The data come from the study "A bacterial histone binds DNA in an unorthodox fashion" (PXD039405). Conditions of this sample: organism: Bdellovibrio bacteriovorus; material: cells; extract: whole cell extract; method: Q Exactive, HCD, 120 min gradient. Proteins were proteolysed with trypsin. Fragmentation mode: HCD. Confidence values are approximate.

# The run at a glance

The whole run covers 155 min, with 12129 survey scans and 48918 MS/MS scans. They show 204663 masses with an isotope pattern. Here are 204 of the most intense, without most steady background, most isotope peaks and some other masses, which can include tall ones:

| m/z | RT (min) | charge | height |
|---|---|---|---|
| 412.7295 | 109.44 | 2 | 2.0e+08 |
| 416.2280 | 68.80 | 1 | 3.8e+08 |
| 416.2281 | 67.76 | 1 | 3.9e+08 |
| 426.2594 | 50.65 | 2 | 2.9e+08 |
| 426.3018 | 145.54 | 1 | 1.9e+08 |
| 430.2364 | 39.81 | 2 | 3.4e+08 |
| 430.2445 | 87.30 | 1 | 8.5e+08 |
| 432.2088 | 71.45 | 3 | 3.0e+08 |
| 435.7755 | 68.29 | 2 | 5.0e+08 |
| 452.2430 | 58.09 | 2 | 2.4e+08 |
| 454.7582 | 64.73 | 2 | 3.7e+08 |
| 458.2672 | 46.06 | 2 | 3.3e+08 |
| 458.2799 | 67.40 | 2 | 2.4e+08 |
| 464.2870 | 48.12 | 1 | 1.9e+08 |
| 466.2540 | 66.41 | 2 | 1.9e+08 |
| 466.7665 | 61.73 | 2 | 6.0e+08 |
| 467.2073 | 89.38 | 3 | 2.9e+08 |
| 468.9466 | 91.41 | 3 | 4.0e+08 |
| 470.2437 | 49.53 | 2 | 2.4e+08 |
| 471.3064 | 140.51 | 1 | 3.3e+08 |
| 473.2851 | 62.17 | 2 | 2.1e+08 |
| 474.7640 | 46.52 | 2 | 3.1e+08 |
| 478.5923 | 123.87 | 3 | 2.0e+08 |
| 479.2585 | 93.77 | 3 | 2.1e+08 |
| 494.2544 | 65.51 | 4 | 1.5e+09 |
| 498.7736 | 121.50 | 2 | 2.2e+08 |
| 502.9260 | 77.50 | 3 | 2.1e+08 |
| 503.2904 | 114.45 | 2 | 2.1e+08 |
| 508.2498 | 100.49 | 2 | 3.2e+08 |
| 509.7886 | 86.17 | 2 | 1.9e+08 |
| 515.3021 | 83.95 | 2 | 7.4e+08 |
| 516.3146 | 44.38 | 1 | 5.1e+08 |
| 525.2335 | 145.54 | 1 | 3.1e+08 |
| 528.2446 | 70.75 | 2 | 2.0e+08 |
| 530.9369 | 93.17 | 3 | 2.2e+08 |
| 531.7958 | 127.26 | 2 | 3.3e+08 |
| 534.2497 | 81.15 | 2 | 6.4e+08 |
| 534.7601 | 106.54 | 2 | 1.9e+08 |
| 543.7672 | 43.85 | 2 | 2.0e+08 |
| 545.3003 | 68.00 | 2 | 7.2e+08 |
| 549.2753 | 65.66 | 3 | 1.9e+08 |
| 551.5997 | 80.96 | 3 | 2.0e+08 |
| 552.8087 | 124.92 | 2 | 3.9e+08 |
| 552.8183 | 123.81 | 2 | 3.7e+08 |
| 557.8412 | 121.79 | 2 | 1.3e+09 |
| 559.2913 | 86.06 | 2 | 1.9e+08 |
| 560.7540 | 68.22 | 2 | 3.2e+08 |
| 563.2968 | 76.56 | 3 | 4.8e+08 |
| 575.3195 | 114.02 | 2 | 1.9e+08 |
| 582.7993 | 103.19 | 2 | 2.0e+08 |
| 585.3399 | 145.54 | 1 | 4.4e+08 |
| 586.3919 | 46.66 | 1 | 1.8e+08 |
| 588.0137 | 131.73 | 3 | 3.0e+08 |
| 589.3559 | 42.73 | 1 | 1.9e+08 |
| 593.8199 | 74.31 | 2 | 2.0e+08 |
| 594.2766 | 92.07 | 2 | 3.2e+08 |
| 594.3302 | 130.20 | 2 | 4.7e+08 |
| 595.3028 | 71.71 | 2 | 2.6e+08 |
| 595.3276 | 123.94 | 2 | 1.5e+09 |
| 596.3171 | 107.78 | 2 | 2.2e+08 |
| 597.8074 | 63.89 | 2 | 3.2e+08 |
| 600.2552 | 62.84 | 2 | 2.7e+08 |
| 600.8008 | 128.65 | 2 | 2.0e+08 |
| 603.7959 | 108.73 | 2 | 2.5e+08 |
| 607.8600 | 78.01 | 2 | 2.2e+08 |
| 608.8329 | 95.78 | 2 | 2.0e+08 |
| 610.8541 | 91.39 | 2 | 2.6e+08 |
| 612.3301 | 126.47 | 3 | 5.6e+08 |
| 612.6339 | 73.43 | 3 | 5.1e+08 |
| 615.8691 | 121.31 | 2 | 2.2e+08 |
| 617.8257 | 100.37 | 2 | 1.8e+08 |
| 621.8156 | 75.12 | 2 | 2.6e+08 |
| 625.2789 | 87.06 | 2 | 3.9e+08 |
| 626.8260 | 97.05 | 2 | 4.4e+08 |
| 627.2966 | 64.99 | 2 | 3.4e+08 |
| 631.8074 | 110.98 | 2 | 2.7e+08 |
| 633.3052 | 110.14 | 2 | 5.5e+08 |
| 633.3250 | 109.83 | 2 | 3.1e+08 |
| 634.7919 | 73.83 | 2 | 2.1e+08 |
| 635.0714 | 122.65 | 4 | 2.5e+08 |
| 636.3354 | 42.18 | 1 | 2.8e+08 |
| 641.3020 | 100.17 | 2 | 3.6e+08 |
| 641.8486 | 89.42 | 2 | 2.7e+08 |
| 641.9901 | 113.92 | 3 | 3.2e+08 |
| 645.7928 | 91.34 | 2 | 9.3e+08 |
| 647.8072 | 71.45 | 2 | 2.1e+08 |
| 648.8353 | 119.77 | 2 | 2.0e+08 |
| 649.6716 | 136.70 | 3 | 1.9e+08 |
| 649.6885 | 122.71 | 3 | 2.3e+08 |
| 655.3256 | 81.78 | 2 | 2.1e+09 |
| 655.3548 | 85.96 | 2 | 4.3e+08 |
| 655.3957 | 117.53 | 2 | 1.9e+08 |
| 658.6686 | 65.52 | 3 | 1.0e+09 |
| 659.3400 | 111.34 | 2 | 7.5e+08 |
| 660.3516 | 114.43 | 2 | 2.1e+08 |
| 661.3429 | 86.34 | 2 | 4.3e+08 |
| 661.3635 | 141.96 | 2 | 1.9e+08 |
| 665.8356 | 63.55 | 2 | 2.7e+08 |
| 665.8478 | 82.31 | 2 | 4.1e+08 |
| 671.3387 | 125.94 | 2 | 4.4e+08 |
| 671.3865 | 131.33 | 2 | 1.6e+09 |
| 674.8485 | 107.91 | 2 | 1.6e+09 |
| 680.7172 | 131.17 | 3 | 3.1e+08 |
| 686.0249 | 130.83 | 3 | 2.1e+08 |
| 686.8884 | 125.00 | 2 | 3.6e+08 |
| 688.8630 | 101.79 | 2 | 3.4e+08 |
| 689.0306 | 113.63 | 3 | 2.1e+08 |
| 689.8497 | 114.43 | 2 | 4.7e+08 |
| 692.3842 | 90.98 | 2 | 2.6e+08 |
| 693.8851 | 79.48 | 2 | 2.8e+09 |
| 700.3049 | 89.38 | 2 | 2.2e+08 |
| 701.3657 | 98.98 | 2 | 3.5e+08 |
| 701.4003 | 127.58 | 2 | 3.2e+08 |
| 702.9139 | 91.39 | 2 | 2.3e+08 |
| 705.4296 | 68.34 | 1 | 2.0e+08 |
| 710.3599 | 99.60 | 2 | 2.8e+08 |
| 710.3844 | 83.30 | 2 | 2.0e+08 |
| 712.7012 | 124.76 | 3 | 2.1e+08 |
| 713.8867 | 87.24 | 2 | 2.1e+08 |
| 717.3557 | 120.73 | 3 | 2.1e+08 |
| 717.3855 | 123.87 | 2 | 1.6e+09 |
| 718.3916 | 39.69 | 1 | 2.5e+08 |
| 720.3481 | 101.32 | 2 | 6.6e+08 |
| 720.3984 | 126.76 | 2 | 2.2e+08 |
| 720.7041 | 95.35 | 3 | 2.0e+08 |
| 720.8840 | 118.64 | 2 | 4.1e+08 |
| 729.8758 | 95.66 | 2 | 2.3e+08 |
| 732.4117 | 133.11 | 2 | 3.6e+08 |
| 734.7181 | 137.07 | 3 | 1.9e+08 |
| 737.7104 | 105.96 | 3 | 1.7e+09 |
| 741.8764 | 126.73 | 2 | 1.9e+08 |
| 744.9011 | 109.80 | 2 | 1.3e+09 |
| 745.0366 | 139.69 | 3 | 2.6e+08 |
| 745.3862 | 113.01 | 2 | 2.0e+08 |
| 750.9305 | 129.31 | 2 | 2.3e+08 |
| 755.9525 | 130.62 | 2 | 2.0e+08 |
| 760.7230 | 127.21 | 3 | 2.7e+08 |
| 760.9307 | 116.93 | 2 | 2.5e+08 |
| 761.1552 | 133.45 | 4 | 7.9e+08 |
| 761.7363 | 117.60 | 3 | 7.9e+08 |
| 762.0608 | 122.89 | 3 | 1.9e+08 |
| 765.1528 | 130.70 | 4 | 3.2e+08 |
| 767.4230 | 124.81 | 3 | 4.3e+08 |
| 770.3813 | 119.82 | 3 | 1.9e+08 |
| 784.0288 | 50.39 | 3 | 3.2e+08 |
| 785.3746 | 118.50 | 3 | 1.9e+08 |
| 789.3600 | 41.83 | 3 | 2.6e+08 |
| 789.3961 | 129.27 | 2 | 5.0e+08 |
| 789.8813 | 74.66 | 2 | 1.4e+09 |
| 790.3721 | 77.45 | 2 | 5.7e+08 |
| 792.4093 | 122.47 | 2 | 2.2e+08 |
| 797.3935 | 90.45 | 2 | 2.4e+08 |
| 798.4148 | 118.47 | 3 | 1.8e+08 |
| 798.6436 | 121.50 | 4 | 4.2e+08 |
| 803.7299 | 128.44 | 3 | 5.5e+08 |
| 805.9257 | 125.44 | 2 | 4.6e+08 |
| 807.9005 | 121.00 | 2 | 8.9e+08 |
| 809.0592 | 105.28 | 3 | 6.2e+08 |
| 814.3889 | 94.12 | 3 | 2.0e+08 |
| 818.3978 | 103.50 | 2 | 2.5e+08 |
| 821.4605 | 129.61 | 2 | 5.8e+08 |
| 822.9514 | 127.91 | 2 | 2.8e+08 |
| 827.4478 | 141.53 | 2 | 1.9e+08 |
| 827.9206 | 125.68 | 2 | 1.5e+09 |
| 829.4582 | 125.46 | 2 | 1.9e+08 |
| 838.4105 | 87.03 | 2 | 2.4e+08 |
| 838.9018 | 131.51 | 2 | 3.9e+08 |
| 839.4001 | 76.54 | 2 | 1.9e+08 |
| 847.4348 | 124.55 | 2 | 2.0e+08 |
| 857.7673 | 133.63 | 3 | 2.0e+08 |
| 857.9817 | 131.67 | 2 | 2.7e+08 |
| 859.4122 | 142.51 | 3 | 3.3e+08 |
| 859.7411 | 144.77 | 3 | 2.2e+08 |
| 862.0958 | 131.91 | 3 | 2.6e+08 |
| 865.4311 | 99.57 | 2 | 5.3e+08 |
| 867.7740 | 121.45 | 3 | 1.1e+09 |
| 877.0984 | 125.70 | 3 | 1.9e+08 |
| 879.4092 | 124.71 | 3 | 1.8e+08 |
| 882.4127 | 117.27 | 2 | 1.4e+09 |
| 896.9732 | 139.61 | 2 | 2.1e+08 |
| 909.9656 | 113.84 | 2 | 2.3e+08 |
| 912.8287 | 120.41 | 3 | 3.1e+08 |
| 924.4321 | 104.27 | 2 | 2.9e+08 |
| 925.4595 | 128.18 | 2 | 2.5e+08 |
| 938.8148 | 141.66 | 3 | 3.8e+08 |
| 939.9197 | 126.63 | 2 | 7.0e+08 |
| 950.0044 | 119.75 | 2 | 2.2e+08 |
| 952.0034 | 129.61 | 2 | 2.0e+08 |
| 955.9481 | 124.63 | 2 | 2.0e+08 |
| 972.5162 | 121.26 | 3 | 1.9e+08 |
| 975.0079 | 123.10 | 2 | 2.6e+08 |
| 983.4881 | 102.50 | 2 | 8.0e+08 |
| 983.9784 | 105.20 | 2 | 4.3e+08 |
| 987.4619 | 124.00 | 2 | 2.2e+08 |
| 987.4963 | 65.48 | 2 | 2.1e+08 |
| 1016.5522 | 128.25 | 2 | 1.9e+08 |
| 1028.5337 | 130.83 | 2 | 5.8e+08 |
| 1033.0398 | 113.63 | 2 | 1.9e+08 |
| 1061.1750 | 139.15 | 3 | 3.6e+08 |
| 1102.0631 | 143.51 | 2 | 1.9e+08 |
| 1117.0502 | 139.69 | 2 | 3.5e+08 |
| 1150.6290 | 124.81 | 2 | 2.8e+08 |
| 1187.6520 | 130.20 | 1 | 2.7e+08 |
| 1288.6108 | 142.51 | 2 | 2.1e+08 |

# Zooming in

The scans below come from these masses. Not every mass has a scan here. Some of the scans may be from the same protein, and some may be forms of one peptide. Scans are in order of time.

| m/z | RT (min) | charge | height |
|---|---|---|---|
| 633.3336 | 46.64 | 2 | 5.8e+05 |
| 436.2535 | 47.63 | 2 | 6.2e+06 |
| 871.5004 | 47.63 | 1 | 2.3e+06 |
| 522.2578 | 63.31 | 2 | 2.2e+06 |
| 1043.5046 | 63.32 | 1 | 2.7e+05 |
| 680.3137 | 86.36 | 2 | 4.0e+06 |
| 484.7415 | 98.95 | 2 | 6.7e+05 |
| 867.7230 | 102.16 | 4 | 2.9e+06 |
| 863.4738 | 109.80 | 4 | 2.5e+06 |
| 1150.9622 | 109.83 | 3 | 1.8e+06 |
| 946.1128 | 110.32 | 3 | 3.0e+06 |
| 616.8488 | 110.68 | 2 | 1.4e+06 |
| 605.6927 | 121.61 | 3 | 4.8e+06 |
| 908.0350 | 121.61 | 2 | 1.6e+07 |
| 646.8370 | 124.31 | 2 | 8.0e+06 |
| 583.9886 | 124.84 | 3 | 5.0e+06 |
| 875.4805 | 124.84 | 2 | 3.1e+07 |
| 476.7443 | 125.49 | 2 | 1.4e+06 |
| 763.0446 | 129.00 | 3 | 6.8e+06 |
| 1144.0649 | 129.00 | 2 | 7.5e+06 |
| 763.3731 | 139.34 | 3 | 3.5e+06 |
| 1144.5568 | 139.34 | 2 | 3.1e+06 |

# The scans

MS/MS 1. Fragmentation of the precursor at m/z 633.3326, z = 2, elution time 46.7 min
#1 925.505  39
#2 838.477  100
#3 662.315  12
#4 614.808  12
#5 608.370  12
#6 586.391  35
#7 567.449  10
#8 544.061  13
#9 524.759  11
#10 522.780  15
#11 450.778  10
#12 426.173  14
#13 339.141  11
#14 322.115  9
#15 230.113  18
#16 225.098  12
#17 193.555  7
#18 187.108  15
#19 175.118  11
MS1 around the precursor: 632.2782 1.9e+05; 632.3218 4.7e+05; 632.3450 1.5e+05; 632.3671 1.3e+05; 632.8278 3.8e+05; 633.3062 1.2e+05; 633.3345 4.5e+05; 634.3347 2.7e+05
Possible peptides:
* SNHSPNPEIIR as its M+2 isotope: favoured, 65%
Assignments: [(175.118, "y1"), (225.098, "internal-HS"), (322.115, "b3-NH3"), (339.141, "b3"), (426.173, "b4"), (522.780, "y9-H2O^2"), (838.477, "y7"), (925.505, "y8")]

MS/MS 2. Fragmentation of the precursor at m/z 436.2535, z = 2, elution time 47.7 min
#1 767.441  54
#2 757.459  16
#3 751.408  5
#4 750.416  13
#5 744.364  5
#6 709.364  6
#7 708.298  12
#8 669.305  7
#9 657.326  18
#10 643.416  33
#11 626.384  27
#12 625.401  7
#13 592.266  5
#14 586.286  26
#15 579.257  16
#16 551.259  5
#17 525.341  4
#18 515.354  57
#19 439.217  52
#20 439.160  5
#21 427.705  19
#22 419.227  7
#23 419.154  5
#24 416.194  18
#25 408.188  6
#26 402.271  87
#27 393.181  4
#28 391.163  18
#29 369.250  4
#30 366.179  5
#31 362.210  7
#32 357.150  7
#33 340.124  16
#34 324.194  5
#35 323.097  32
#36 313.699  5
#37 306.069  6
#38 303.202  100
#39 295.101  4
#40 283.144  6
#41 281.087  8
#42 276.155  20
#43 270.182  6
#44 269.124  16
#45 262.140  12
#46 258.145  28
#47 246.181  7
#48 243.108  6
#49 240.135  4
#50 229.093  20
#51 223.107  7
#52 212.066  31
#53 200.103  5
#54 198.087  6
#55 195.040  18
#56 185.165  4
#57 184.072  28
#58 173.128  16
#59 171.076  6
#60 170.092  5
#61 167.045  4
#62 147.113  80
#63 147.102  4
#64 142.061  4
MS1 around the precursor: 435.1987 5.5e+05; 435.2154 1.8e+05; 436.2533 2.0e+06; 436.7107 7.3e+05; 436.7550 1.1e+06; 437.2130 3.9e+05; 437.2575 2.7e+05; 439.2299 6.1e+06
Possible peptides:
* NNQLVGVK: secure, 99%
Assignments: [(147.113, "y1"), (212.066, "b2-NH3"), (229.093, "b2"), (243.108, "internal-NQ"), (246.181, "y2"), (270.182, "internal-LVG"), (303.202, "y3"), (313.699, "y6-NH3^2"), (340.124, "b3-NH3"), (357.150, "b3"), (369.250, "internal-LVGV"), (402.271, "y4"), (515.354, "y5"), (626.384, "y6-NH3"), (643.416, "y6"), (757.459, "y7")]

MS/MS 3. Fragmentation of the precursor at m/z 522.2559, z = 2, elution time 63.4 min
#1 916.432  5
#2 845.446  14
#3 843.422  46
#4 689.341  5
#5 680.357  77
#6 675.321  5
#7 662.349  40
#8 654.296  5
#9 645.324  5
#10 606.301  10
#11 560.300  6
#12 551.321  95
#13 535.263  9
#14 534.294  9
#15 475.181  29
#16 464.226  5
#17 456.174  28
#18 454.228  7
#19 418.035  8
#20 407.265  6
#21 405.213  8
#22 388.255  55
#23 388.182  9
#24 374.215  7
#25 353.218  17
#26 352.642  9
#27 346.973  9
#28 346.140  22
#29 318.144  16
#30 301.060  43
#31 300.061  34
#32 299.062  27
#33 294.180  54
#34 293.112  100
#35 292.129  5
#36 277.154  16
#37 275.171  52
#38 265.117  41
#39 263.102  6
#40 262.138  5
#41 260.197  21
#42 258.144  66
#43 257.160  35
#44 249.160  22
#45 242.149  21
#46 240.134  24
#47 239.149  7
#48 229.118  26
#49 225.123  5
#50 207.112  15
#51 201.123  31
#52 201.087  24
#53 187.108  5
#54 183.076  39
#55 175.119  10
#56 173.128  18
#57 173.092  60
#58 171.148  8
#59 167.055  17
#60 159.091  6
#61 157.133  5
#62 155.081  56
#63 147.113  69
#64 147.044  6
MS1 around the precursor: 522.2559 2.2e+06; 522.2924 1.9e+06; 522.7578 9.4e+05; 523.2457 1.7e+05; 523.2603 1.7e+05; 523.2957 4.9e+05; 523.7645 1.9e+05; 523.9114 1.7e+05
Possible peptides:
* EAYEYLQK: secure, 99%
Assignments: [(147.113, "y1"), (173.092, "a2"), (183.076, "b2-H2O"), (201.087, "b2"), (242.149, "internal-LQ"), (249.160, "internal-YL-CO"), (257.160, "y2-H2O"), (258.144, "y2-NH3"), (265.117, "internal-YE-CO"), (275.171, "y2"), (277.154, "internal-YL"), (293.112, "internal-YE"), (346.140, "b3-H2O"), (388.255, "y3"), (405.213, "internal-YLQ"), (456.174, "internal-YEY"), (475.181, "b4-H2O"), (534.294, "y4-NH3"), (551.321, "y4"), (662.349, "y5-H2O"), (680.357, "y5"), (843.422, "y6")]

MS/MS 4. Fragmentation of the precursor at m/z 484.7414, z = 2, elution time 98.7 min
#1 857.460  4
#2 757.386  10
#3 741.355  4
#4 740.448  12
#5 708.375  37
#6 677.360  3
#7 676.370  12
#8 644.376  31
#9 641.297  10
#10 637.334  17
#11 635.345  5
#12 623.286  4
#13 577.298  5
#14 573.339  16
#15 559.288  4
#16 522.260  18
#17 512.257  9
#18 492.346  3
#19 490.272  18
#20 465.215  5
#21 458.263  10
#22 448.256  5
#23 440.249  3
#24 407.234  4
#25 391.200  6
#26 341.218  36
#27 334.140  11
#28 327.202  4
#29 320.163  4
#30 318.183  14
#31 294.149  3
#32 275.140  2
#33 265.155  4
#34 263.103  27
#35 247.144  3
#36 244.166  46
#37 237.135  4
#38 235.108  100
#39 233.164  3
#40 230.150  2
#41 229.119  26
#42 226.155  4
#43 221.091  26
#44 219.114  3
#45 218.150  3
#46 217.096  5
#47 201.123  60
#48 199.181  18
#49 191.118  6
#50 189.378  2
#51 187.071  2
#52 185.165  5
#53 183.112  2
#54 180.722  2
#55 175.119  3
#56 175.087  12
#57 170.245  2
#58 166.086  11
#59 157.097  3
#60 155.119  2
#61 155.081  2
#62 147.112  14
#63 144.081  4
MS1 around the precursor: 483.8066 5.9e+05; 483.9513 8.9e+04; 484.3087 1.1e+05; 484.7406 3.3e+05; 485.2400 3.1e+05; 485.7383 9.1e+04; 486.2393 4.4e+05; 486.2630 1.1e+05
Possible peptides:
* EGFLDLM[Oxidation]K: probable, 90%
Assignments: [(147.112, "y1"), (187.071, "b2"), (230.150, "y2-CH4SO"), (294.149, "y2"), (334.140, "b3"), (407.234, "y3"), (458.263, "y4-CH4SO"), (522.260, "y4"), (635.345, "y5")]

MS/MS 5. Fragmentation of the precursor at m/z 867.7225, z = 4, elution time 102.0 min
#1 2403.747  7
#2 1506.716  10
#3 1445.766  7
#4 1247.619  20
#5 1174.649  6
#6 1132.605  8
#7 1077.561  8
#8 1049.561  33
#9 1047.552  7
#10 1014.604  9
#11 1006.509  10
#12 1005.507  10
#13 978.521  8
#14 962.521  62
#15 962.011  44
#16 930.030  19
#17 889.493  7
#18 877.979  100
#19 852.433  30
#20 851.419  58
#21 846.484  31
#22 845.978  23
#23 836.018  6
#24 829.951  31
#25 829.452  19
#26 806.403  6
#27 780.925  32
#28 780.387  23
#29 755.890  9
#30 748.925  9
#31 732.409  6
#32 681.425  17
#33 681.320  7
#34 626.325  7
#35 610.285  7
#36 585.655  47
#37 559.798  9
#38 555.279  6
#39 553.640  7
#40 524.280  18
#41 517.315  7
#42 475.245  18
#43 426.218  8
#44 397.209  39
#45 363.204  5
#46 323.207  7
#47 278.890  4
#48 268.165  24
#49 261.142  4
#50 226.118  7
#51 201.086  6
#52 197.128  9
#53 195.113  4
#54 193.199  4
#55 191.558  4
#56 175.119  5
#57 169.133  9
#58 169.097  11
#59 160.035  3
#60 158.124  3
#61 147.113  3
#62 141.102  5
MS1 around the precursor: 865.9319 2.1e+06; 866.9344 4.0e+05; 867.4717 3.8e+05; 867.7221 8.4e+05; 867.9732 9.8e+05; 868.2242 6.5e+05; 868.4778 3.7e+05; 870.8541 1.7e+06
Possible peptides:
* VVPGAPASEAVAPVAEVPAPPPPKPEPSM[Oxidation]PPAAVVK as its M+1 isotope: probable, 90%
Assignments: [(147.113, "y1"), (226.118, "internal-PGA"), (268.165, "internal-VAP"), (323.207, "internal-PPK"), (363.204, "internal-PAPP"), (397.209, "internal-PVAE"), (517.315, "internal-PPPPK"), (555.279, "internal-PASEAV"), (585.655, "y17^3"), (681.425, "y7"), (732.409, "y14^2"), (748.925, "y15-CH4SO^2"), (780.925, "y15^2"), (829.452, "y16^2"), (829.951, "y16^2 iso1"), (845.978, "y17-CH4SO^2"), (846.484, "y17-CH4SO^2 iso1"), (877.979, "y17^2"), (930.030, "y19-CH4SO^2"), (962.011, "y19^2"), (962.521, "y19^2 iso1"), (978.521, "b11"), (1049.561, "b12"), (1174.649, "y12-CH4SO"), (1445.766, "b16")]

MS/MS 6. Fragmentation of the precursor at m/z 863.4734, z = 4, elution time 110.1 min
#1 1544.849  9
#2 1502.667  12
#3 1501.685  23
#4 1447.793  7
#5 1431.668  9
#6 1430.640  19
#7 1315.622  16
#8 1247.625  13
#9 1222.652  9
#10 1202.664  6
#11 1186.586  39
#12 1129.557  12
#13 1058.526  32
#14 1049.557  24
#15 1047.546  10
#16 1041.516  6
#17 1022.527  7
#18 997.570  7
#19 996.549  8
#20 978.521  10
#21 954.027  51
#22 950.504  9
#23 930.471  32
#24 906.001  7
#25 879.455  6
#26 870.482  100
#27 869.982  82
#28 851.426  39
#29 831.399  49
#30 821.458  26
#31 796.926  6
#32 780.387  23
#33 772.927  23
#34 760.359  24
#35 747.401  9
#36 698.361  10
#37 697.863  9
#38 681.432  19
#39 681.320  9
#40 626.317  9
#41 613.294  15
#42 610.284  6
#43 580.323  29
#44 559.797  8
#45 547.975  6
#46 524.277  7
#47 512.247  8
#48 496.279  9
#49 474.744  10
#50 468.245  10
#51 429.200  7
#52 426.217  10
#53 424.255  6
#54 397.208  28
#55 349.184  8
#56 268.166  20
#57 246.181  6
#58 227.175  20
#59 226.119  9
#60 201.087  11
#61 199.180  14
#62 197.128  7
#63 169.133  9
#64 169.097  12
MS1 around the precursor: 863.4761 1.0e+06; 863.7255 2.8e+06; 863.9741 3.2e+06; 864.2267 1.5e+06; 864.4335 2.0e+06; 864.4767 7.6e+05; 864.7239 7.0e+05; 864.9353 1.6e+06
Possible peptides:
* VVPGAPASEAVAPVAEVPAPPPPKPEPSMPPAAVVK: probable, 90%
Assignments: [(226.119, "internal-PGA"), (246.181, "y2"), (268.166, "internal-VAP"), (397.208, "internal-PVAE"), (424.255, "b5"), (496.279, "internal-PVAEV"), (547.975, "y16^3"), (580.323, "y17^3"), (681.432, "y7"), (772.927, "y15^2"), (821.458, "y16^2"), (869.982, "y17^2"), (870.482, "y17^2 iso1"), (879.455, "b10"), (954.027, "y19^2"), (978.521, "b11"), (996.549, "y10"), (1049.557, "b12"), (1222.652, "y12"), (1447.793, "y14"), (1544.849, "b17")]

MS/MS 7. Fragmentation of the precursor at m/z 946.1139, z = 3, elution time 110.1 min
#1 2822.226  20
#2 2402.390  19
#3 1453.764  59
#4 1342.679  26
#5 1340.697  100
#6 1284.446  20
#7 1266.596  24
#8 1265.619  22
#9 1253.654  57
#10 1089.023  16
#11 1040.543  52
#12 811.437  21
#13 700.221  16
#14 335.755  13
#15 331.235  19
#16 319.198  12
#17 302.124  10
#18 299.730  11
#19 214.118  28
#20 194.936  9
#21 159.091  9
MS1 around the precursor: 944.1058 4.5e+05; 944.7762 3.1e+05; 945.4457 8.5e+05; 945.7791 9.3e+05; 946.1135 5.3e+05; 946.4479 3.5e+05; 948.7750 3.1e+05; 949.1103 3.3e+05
Possible peptides:
* VNTTNEM[Oxidation]DTEMVISGGVTQHVEDLAK as its M+2 isotope: uncertain, 55%
* VNTTNEMDTEM[Oxidation]VISGGVTQHVEDLAK as its M+2 isotope: outside chance, 35%
Assignments, assuming the first: [(214.118, "b2"), (331.235, "y3"), (811.437, "y7"), (1040.543, "y9"), (1253.654, "y12"), (1340.697, "y13"), (1453.764, "y14")]

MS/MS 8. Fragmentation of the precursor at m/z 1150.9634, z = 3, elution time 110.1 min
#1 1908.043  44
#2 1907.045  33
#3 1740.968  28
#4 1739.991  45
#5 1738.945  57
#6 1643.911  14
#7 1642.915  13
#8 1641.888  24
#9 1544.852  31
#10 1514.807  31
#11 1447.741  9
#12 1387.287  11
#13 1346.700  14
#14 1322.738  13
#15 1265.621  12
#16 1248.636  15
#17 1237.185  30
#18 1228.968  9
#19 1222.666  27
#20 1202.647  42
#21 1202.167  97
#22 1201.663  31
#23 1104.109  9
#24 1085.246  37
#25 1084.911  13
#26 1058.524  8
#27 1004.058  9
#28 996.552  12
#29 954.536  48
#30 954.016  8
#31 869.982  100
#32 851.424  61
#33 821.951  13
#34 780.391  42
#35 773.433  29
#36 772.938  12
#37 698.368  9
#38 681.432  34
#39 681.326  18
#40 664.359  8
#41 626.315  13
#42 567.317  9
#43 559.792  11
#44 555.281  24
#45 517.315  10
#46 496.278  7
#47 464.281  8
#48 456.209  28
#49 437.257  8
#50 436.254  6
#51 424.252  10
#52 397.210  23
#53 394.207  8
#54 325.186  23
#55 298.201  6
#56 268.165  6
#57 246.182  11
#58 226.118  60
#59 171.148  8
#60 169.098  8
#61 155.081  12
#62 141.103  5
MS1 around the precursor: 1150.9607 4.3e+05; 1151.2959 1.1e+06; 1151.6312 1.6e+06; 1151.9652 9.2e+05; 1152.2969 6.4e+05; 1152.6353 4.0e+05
Same neutral mass as scan 6, at another charge and at about the same time. Shared peaks include that scan's b17, y2, y7, y10, y12, y15^2, y17^2 and y19^2.
Possible peptides:
* VVPGAPASEAVAPVAEVPAPPPPKPEPSMPPAAVVK: probable, 90%
Assignments: [(171.148, "a2"), (226.118, "internal-PGA"), (246.182, "y2"), (268.165, "internal-VAP"), (325.186, "internal-VPGA"), (394.207, "internal-PGAPA"), (397.210, "internal-PVAE"), (424.252, "b5"), (436.254, "internal-PPAAV"), (456.209, "internal-PASEA"), (496.278, "internal-PVAEV"), (517.315, "internal-PPPPK"), (555.281, "internal-PASEAV"), (681.432, "y7"), (772.938, "y15^2"), (869.982, "y17^2"), (954.016, "y19^2"), (996.552, "y10"), (1084.911, "y34^3"), (1085.246, "y34^3 iso1"), (1201.663, "y24^2"), (1222.666, "y12"), (1237.185, "y25^2"), (1544.852, "b17"), (1641.888, "b18"), (1643.911, "b35-H2O^2"), (1738.945, "y17"), (1907.045, "b21"), (1908.043, "b21 iso1")]

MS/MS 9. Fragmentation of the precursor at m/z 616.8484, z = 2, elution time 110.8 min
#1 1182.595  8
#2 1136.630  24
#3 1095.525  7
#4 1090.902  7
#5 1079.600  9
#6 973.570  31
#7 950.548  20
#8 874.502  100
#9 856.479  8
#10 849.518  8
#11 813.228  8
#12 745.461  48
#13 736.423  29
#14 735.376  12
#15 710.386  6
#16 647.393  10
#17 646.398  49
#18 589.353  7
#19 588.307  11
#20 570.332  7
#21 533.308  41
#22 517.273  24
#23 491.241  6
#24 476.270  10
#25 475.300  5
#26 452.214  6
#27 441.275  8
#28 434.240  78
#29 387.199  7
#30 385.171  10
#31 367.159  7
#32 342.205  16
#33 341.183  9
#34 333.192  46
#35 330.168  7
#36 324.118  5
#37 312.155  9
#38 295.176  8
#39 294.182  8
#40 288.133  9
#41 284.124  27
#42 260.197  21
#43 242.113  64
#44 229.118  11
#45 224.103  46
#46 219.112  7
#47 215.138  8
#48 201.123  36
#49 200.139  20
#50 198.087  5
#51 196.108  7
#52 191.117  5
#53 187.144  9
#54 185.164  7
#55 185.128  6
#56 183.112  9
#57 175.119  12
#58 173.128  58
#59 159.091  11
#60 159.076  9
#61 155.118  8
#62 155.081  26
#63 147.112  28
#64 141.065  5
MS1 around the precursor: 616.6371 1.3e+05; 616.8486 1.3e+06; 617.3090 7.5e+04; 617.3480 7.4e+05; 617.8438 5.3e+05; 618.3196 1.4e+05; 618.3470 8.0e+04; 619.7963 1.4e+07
Possible peptides:
* GTTVEVLVTWK: secure, 99%
Assignments: [(141.065, "b2-H2O"), (147.112, "y1"), (159.076, "b2"), (159.091, "imm(W)"), (173.128, "internal-TV-CO"), (183.112, "internal-TV-H2O"), (201.123, "internal-TV"), (229.118, "internal-VE"), (242.113, "b3-H2O"), (288.133, "internal-TW"), (312.155, "internal-TVE-H2O"), (330.168, "internal-TVE"), (333.192, "y2"), (341.183, "b4-H2O"), (342.205, "internal-EVL"), (387.199, "internal-VTW"), (434.240, "y3"), (533.308, "y4"), (646.398, "y5"), (745.461, "y6"), (874.502, "y7"), (973.570, "y8")]

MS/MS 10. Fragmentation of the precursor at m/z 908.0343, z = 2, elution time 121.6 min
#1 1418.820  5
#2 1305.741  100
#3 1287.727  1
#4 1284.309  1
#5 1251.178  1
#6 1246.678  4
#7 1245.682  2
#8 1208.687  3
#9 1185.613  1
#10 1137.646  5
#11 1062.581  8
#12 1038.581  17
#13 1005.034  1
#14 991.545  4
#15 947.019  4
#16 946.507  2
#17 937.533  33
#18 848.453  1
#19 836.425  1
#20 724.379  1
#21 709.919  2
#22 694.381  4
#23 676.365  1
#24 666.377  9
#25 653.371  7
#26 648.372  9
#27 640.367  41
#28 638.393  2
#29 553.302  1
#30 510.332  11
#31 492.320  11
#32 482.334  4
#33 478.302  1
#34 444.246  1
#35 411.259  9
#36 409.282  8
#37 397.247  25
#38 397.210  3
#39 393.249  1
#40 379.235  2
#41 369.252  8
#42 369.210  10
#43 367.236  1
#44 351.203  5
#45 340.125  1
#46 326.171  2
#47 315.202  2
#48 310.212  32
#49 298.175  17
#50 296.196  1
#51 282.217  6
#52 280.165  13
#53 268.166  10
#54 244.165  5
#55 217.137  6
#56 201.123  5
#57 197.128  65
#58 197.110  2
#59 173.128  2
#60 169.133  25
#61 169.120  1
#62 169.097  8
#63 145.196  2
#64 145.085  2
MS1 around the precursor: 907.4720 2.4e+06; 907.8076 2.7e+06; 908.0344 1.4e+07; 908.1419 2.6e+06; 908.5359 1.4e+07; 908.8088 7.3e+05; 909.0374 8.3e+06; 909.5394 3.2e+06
Possible peptides:
* VTPVIPAVTPSIPVEAPK: secure, 99%
Assignments: [(169.097, "internal-PA"), (169.133, "internal-PV-CO"), (173.128, "a2"), (197.128, "internal-PV"), (201.123, "b2"), (244.165, "y2"), (268.166, "internal-PAV"), (280.165, "b3-H2O"), (298.175, "b3"), (310.212, "internal-PVI"), (315.202, "y3"), (326.171, "internal-PVE"), (369.210, "internal-PAVT"), (369.252, "a4"), (379.235, "b4-H2O"), (397.210, "internal-PVEA"), (397.247, "b4"), (411.259, "internal-TPVI"), (444.246, "y4"), (478.302, "internal-PVIPA"), (482.334, "a5"), (492.320, "b5-H2O"), (510.332, "b5"), (640.367, "y6"), (653.371, "y13^2"), (709.919, "y14^2"), (937.533, "y9"), (1038.581, "y10"), (1137.646, "y11"), (1208.687, "y12"), (1287.727, "y13-H2O"), (1305.741, "y13"), (1418.820, "y14")]

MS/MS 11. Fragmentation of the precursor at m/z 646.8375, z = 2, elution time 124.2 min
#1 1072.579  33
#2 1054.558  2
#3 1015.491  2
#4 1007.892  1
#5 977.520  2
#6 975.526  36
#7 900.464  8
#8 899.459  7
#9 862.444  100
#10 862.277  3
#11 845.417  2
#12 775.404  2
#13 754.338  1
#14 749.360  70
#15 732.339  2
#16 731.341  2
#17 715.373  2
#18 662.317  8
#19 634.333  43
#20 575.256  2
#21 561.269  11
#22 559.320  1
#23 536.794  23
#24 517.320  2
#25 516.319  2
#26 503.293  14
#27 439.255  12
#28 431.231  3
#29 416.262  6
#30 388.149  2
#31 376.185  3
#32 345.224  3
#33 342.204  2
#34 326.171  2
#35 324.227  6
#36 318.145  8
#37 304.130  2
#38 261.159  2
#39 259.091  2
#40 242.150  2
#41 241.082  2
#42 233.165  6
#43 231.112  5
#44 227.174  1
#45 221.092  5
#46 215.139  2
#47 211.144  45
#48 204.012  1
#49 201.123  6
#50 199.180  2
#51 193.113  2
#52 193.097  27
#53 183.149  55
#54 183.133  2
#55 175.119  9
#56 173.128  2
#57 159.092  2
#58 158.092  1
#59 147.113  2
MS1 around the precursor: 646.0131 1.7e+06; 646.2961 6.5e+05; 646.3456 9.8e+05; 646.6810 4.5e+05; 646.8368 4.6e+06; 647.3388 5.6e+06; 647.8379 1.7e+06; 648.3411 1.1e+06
Possible peptides:
* GYPLLDMSAGLR: secure, 99%
Assignments: [(158.092, "y1-NH3"), (175.119, "y1"), (183.149, "internal-PL-CO"), (193.097, "a2"), (199.180, "internal-LL-CO"), (211.144, "internal-PL"), (221.092, "b2"), (227.174, "internal-LL"), (242.150, "internal-AGL"), (318.145, "b3"), (324.227, "internal-PLL"), (342.204, "internal-LLD"), (345.224, "y3"), (416.262, "y4"), (431.231, "b4"), (439.255, "internal-PLLD"), (503.293, "y5"), (536.794, "y10^2"), (634.333, "y6"), (732.339, "y7-NH3"), (749.360, "y7"), (845.417, "y8-NH3"), (862.444, "y8"), (975.526, "y9"), (1072.579, "y10")]

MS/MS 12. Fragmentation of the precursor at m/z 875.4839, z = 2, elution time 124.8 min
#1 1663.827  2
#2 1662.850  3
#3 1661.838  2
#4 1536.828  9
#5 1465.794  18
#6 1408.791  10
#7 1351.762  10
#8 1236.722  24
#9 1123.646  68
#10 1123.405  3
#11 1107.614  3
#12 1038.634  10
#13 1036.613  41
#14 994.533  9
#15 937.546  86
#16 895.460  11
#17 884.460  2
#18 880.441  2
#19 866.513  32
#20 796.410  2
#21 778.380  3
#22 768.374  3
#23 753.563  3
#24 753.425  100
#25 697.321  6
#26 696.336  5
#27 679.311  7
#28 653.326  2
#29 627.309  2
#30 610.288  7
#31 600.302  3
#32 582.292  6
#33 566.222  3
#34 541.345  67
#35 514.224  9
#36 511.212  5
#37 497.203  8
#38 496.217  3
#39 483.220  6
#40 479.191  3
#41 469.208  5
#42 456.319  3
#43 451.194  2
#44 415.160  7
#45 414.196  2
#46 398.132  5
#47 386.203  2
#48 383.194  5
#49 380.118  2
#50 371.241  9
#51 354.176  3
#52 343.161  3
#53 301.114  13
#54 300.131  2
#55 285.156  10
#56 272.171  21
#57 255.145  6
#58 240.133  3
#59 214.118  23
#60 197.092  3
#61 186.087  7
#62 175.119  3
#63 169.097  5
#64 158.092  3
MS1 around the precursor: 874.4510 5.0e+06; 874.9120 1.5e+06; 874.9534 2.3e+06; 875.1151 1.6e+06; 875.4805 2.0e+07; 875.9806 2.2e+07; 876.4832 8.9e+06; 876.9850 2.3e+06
Possible peptides:
* VNAGGDLSVALPDGLVPR: probable, 90%
Assignments: [(158.092, "y1-NH3"), (175.119, "y1"), (186.087, "internal-NA"), (197.092, "b2-NH3"), (214.118, "b2"), (255.145, "y2-NH3"), (272.171, "y2"), (285.156, "b3"), (300.131, "internal-NAGG"), (301.114, "internal-AGGD"), (343.161, "internal-GGDL"), (371.241, "y3"), (383.194, "internal-LPDG"), (496.217, "b6-H2O"), (497.203, "b6-NH3"), (514.224, "b6"), (541.345, "y5"), (610.288, "b7-NH3"), (627.309, "b7"), (696.336, "b8-H2O"), (697.321, "b8-NH3"), (753.425, "y7"), (866.513, "y8"), (937.546, "y9"), (1036.613, "y10"), (1123.646, "y11"), (1236.722, "y12"), (1351.762, "y13"), (1408.791, "y14"), (1465.794, "y15"), (1536.828, "y16")]

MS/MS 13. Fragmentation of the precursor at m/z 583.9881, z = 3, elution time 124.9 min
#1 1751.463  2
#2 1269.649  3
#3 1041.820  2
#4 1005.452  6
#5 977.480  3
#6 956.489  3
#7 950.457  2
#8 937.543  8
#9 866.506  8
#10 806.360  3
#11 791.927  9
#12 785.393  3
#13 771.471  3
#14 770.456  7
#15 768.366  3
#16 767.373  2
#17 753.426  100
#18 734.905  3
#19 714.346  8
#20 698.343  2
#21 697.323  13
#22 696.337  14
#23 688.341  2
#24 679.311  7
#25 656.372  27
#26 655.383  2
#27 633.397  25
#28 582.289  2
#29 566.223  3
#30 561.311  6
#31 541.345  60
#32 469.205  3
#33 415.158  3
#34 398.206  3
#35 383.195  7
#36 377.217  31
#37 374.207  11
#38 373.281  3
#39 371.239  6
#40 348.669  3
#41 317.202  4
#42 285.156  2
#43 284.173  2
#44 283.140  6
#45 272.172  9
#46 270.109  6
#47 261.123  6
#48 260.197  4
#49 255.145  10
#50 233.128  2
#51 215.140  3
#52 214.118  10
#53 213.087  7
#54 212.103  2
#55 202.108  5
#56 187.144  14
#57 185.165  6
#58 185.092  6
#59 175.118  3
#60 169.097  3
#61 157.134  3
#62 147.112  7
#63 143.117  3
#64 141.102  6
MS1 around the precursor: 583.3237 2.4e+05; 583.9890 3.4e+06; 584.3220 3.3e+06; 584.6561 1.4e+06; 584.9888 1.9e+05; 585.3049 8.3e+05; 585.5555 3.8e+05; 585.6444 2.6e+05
The same neutral mass as scan 12, at another charge and at about the same time. The peaks in common include scan 12's b3, y1, y2, y3, y5, y7, y8 and y9.
Possible peptides:
* VNAGGDLSVALPDGLVPR: secure, 99%
Assignments: [(175.118, "y1"), (185.092, "internal-PD-CO"), (213.087, "internal-PD"), (214.118, "b2"), (255.145, "y2-NH3"), (270.109, "internal-PDG"), (272.172, "y2"), (285.156, "b3"), (371.239, "y3"), (377.217, "y7^2"), (383.195, "internal-LPDG"), (541.345, "y5"), (656.372, "y6"), (696.337, "b8-H2O"), (714.346, "b8"), (753.426, "y7"), (866.506, "y8"), (937.543, "y9")]

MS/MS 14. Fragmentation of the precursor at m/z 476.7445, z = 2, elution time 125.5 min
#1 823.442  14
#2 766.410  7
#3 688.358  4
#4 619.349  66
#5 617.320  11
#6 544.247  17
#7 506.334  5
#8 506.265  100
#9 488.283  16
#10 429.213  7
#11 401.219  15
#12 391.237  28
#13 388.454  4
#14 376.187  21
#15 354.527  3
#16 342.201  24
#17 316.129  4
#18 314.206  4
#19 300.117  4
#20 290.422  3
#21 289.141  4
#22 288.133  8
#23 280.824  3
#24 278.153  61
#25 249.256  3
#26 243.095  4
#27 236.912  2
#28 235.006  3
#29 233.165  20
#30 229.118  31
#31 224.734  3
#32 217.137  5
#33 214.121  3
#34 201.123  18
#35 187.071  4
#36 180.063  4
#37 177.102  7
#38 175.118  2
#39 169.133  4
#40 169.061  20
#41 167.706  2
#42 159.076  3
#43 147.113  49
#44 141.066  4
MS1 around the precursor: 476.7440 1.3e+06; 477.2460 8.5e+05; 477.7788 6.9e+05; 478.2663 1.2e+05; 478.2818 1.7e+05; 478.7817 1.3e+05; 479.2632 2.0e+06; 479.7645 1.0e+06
Relative to scan 4, this peptide measures about 15.99 Da lighter. Recurring here: scan 4's b2 and y1. Moved by the same mass: that scan's y2 to 278.153, y3 to 391.237, y4 to 506.265, y5 to 619.349.
Possible peptides:
* EGFLDLMK: secure, 99%
Assignments: [(147.113, "y1"), (159.076, "a2"), (169.061, "b2-H2O"), (187.071, "b2"), (201.123, "internal-LD-CO"), (229.118, "internal-LD"), (278.153, "y2"), (316.129, "b3-H2O"), (342.201, "internal-LDL"), (376.187, "internal-FLD"), (391.237, "y3"), (429.213, "b4-H2O"), (506.265, "y4"), (619.349, "y5"), (766.410, "y6"), (823.442, "y7")]

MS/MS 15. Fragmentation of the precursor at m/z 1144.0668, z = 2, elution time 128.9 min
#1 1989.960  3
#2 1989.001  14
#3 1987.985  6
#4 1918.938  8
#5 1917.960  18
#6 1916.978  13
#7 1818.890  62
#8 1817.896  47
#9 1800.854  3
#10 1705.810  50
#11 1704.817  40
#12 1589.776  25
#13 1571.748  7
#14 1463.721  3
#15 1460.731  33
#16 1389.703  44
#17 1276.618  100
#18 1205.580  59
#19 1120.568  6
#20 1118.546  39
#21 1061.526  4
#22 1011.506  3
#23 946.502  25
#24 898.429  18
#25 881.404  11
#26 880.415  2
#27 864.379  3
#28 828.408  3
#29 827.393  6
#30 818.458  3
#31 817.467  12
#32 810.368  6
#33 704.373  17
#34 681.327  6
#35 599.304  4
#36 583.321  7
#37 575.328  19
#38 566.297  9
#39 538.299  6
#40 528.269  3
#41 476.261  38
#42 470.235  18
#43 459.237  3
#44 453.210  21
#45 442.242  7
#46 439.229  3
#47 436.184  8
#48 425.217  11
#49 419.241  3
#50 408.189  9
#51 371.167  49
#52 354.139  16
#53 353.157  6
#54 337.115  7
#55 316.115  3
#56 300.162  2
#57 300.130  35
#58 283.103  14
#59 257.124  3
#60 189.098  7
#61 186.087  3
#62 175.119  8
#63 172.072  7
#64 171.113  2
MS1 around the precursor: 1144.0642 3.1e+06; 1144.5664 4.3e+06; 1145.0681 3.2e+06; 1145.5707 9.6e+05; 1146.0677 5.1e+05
Possible peptides:
* NGQAVLDEAIASGDEIEVGPFR: secure, 99%
Assignments: [(171.113, "internal-AV"), (172.072, "b2"), (175.119, "y1"), (186.087, "internal-GQ"), (257.124, "internal-GQA"), (283.103, "b3-NH3"), (300.130, "b3"), (316.115, "internal-DEA"), (353.157, "b4-H2O"), (354.139, "b4-NH3"), (371.167, "b4"), (419.241, "y3"), (442.242, "a5"), (453.210, "b5-NH3"), (459.237, "y4-NH3"), (470.235, "b5"), (476.261, "y4"), (566.297, "b6-NH3"), (575.328, "y5"), (583.321, "b6"), (681.327, "b7-NH3"), (704.373, "y6"), (810.368, "b8-NH3"), (817.467, "y7"), (827.393, "b8"), (880.415, "b9-H2O"), (881.404, "b9-NH3"), (898.429, "b9"), (946.502, "y8"), (1011.506, "b10"), (1061.526, "y9"), (1118.546, "y10"), (1205.580, "y11"), (1276.618, "y12"), (1389.703, "y13"), (1460.731, "y14"), (1571.748, "y15-H2O"), (1589.776, "y15"), (1704.817, "y16"), (1705.810, "y16 iso1"), (1800.854, "y17-NH3"), (1817.896, "y17"), (1818.890, "y17 iso1"), (1916.978, "y18"), (1987.985, "y19"), (1989.001, "y19 iso1")]

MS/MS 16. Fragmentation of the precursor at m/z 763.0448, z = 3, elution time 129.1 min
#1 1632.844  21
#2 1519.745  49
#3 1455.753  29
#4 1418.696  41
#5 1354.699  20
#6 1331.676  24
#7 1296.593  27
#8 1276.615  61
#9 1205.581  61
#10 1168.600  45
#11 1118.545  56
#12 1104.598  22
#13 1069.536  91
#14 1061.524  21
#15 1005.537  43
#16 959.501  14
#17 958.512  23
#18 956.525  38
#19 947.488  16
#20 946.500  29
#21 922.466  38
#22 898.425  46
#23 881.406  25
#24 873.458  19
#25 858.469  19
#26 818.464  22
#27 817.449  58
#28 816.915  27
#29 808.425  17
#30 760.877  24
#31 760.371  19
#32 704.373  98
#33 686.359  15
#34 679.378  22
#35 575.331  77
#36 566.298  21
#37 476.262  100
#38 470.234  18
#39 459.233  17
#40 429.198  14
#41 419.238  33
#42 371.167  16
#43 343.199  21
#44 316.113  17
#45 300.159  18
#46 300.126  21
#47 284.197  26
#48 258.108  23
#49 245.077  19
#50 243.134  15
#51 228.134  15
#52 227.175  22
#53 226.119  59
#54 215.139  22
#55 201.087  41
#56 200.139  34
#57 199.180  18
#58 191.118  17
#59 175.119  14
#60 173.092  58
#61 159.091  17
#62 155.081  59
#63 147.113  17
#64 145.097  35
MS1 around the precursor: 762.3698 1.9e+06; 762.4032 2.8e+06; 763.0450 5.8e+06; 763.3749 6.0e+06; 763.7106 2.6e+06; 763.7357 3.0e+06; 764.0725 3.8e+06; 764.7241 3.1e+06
Same neutral mass as scan 15, at another charge and at about the same time. The peaks in common include scan 15's y5, y6, y7, y8, y9, y10, y11 and y12.
Possible peptides:
* NGQAVLDEAIASGDEIEVGPFR: secure, 99%
Assignments: [(175.119, "y1"), (284.197, "internal-AVL"), (300.126, "b3"), (316.113, "internal-DEA"), (343.199, "internal-AIAS"), (371.167, "b4"), (419.238, "y3"), (429.198, "internal-LDEA"), (459.233, "y4-NH3"), (470.234, "b5"), (476.262, "y4"), (566.298, "b6-NH3"), (575.331, "y5"), (686.359, "y6-H2O"), (704.373, "y6"), (817.449, "y7"), (881.406, "b9-NH3"), (898.425, "b9"), (946.500, "y8"), (1061.524, "y9"), (1118.545, "y10"), (1205.581, "y11"), (1276.615, "y12")]
Looks chimeric with: ATAEGLILTSYVFNELM[Oxidation]SGKK (3+, m/z 763.40): y1 147.113, b2 173.092, y6 679.378, y7 808.425, y8 922.466, y9 1069.536, y10 1168.600, y12 1418.696, y13 1519.745

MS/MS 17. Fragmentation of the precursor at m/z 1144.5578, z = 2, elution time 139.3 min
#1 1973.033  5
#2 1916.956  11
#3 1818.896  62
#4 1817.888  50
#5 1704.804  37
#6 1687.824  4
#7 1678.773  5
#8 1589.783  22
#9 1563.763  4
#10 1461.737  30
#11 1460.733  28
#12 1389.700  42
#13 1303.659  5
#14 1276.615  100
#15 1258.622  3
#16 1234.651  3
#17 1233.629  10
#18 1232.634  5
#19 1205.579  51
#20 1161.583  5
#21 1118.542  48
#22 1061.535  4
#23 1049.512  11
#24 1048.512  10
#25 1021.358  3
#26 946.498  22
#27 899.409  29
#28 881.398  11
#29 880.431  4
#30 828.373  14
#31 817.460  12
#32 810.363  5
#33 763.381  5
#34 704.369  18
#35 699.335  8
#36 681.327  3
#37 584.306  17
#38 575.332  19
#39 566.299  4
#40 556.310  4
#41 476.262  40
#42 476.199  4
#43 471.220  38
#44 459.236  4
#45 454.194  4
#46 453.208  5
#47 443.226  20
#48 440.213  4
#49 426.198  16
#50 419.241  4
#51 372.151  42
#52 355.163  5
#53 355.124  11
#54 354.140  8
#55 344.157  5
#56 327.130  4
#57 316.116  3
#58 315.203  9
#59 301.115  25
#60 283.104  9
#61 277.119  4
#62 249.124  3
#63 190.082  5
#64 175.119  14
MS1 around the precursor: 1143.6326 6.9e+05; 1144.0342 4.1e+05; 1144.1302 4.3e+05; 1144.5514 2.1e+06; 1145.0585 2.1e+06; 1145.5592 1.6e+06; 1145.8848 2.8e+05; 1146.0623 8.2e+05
Relative to scan 15, the neutral mass is about 0.98 Da heavier. Shared peaks include that scan's y11, y12, y13, y14, y15, y16, y17 and y18. Moved by the same mass: that scan's b3 to 301.115, b4 to 372.151, b5 to 471.220, b6 to 584.306, b8 to 828.373.
Possible peptides:
* N[Deamidated]GQAVLDEAIASGDEIEVGPFR: probable, 95%
Assignments: [(175.119, "y1"), (283.104, "b3-H2O"), (301.115, "b3"), (316.116, "internal-DEA"), (344.157, "a4"), (354.140, "b4-H2O"), (355.124, "b4-NH3"), (372.151, "b4"), (419.241, "y3"), (443.226, "a5"), (453.208, "b5-H2O"), (454.194, "b5-NH3"), (459.236, "y4-NH3"), (471.220, "b5"), (476.262, "y4"), (556.310, "a6"), (566.299, "b6-H2O"), (575.332, "y5"), (584.306, "b6"), (681.327, "b7-H2O"), (699.335, "b7"), (704.369, "y6"), (810.363, "b8-H2O"), (817.460, "y7"), (828.373, "b8"), (881.398, "b9-H2O"), (899.409, "b9"), (946.498, "y8"), (1061.535, "y9"), (1118.542, "y10"), (1205.579, "y11"), (1276.615, "y12"), (1389.700, "y13"), (1460.733, "y14"), (1461.737, "y14 iso1"), (1589.783, "y15"), (1704.804, "y16"), (1817.888, "y17"), (1818.896, "y17 iso1"), (1916.956, "y18")]

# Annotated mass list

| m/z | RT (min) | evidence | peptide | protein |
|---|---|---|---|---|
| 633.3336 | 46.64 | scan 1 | SNHSPNPEIIR as its M+2 isotope (uncertain) | ubiE, if the peptide is right |
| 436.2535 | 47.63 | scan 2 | NNQLVGVK | Hypothetical abductin-like protein (Q6MPL5) |
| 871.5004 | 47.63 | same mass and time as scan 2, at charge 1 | NNQLVGVK | Hypothetical abductin-like protein (Q6MPL5) |
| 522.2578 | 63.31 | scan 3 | EAYEYLQK | ubiE |
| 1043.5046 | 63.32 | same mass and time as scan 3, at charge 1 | EAYEYLQK | ubiE |
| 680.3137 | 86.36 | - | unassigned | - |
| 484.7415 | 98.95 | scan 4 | EGFLDLM[Oxidation]K | ubiE |
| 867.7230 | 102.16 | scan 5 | VVPGAPASEAVAPVAEVPAPPPPKPEPSM[Oxidation]PPAAVVK as its M+1 isotope | Hypothetical abductin-like protein (Q6MPL5) |
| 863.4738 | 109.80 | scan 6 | VVPGAPASEAVAPVAEVPAPPPPKPEPSMPPAAVVK | Hypothetical abductin-like protein (Q6MPL5) |
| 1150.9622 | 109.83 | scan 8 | VVPGAPASEAVAPVAEVPAPPPPKPEPSMPPAAVVK | Hypothetical abductin-like protein (Q6MPL5) |
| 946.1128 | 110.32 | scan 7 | VNTTNEM[Oxidation]DTEMVISGGVTQHVEDLAK as its M+2 isotope (site uncertain) | Hypothetical abductin-like protein (Q6MPL5) |
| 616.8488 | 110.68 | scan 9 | GTTVEVLVTWK | Hypothetical abductin-like protein (Q6MPL5) |
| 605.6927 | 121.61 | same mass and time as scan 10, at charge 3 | VTPVIPAVTPSIPVEAPK | Hypothetical abductin-like protein (Q6MPL5) |
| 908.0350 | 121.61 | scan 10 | VTPVIPAVTPSIPVEAPK | Hypothetical abductin-like protein (Q6MPL5) |
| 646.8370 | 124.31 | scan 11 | GYPLLDMSAGLR | Hypothetical abductin-like protein (Q6MPL5) |
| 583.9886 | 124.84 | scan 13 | VNAGGDLSVALPDGLVPR | Hypothetical abductin-like protein (Q6MPL5) |
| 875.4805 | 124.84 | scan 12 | VNAGGDLSVALPDGLVPR | Hypothetical abductin-like protein (Q6MPL5) |
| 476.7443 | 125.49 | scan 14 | EGFLDLMK | ubiE |
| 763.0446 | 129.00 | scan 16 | NGQAVLDEAIASGDEIEVGPFR | Hypothetical abductin-like protein (Q6MPL5) |
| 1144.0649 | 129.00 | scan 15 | NGQAVLDEAIASGDEIEVGPFR | Hypothetical abductin-like protein (Q6MPL5) |
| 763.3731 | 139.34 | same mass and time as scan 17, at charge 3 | N[Deamidated]GQAVLDEAIASGDEIEVGPFR | Hypothetical abductin-like protein (Q6MPL5) |
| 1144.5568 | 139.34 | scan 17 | N[Deamidated]GQAVLDEAIASGDEIEVGPFR | Hypothetical abductin-like protein (Q6MPL5) |

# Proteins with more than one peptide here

- Scans 2, 5, 6, 7, 8, 9, 10, 11, 12, 13, 15, 16 and 17: 8 peptides of Hypothetical abductin-like protein (Bd0834, Q6MPL5). These scans cover residues 12-19, 71-92, 104-139, 145-162, 212-222 and 239-294 of its 707 residues.
- Scans 3, 4 and 14: 2 peptides of Ubiquinone/menaquinone biosynthesis C-methyltransferase UbiE (ubiE, Q6MHQ3). These scans cover residues 186-193 and 202-209 of its 235 residues. Scan 1 may belong here too.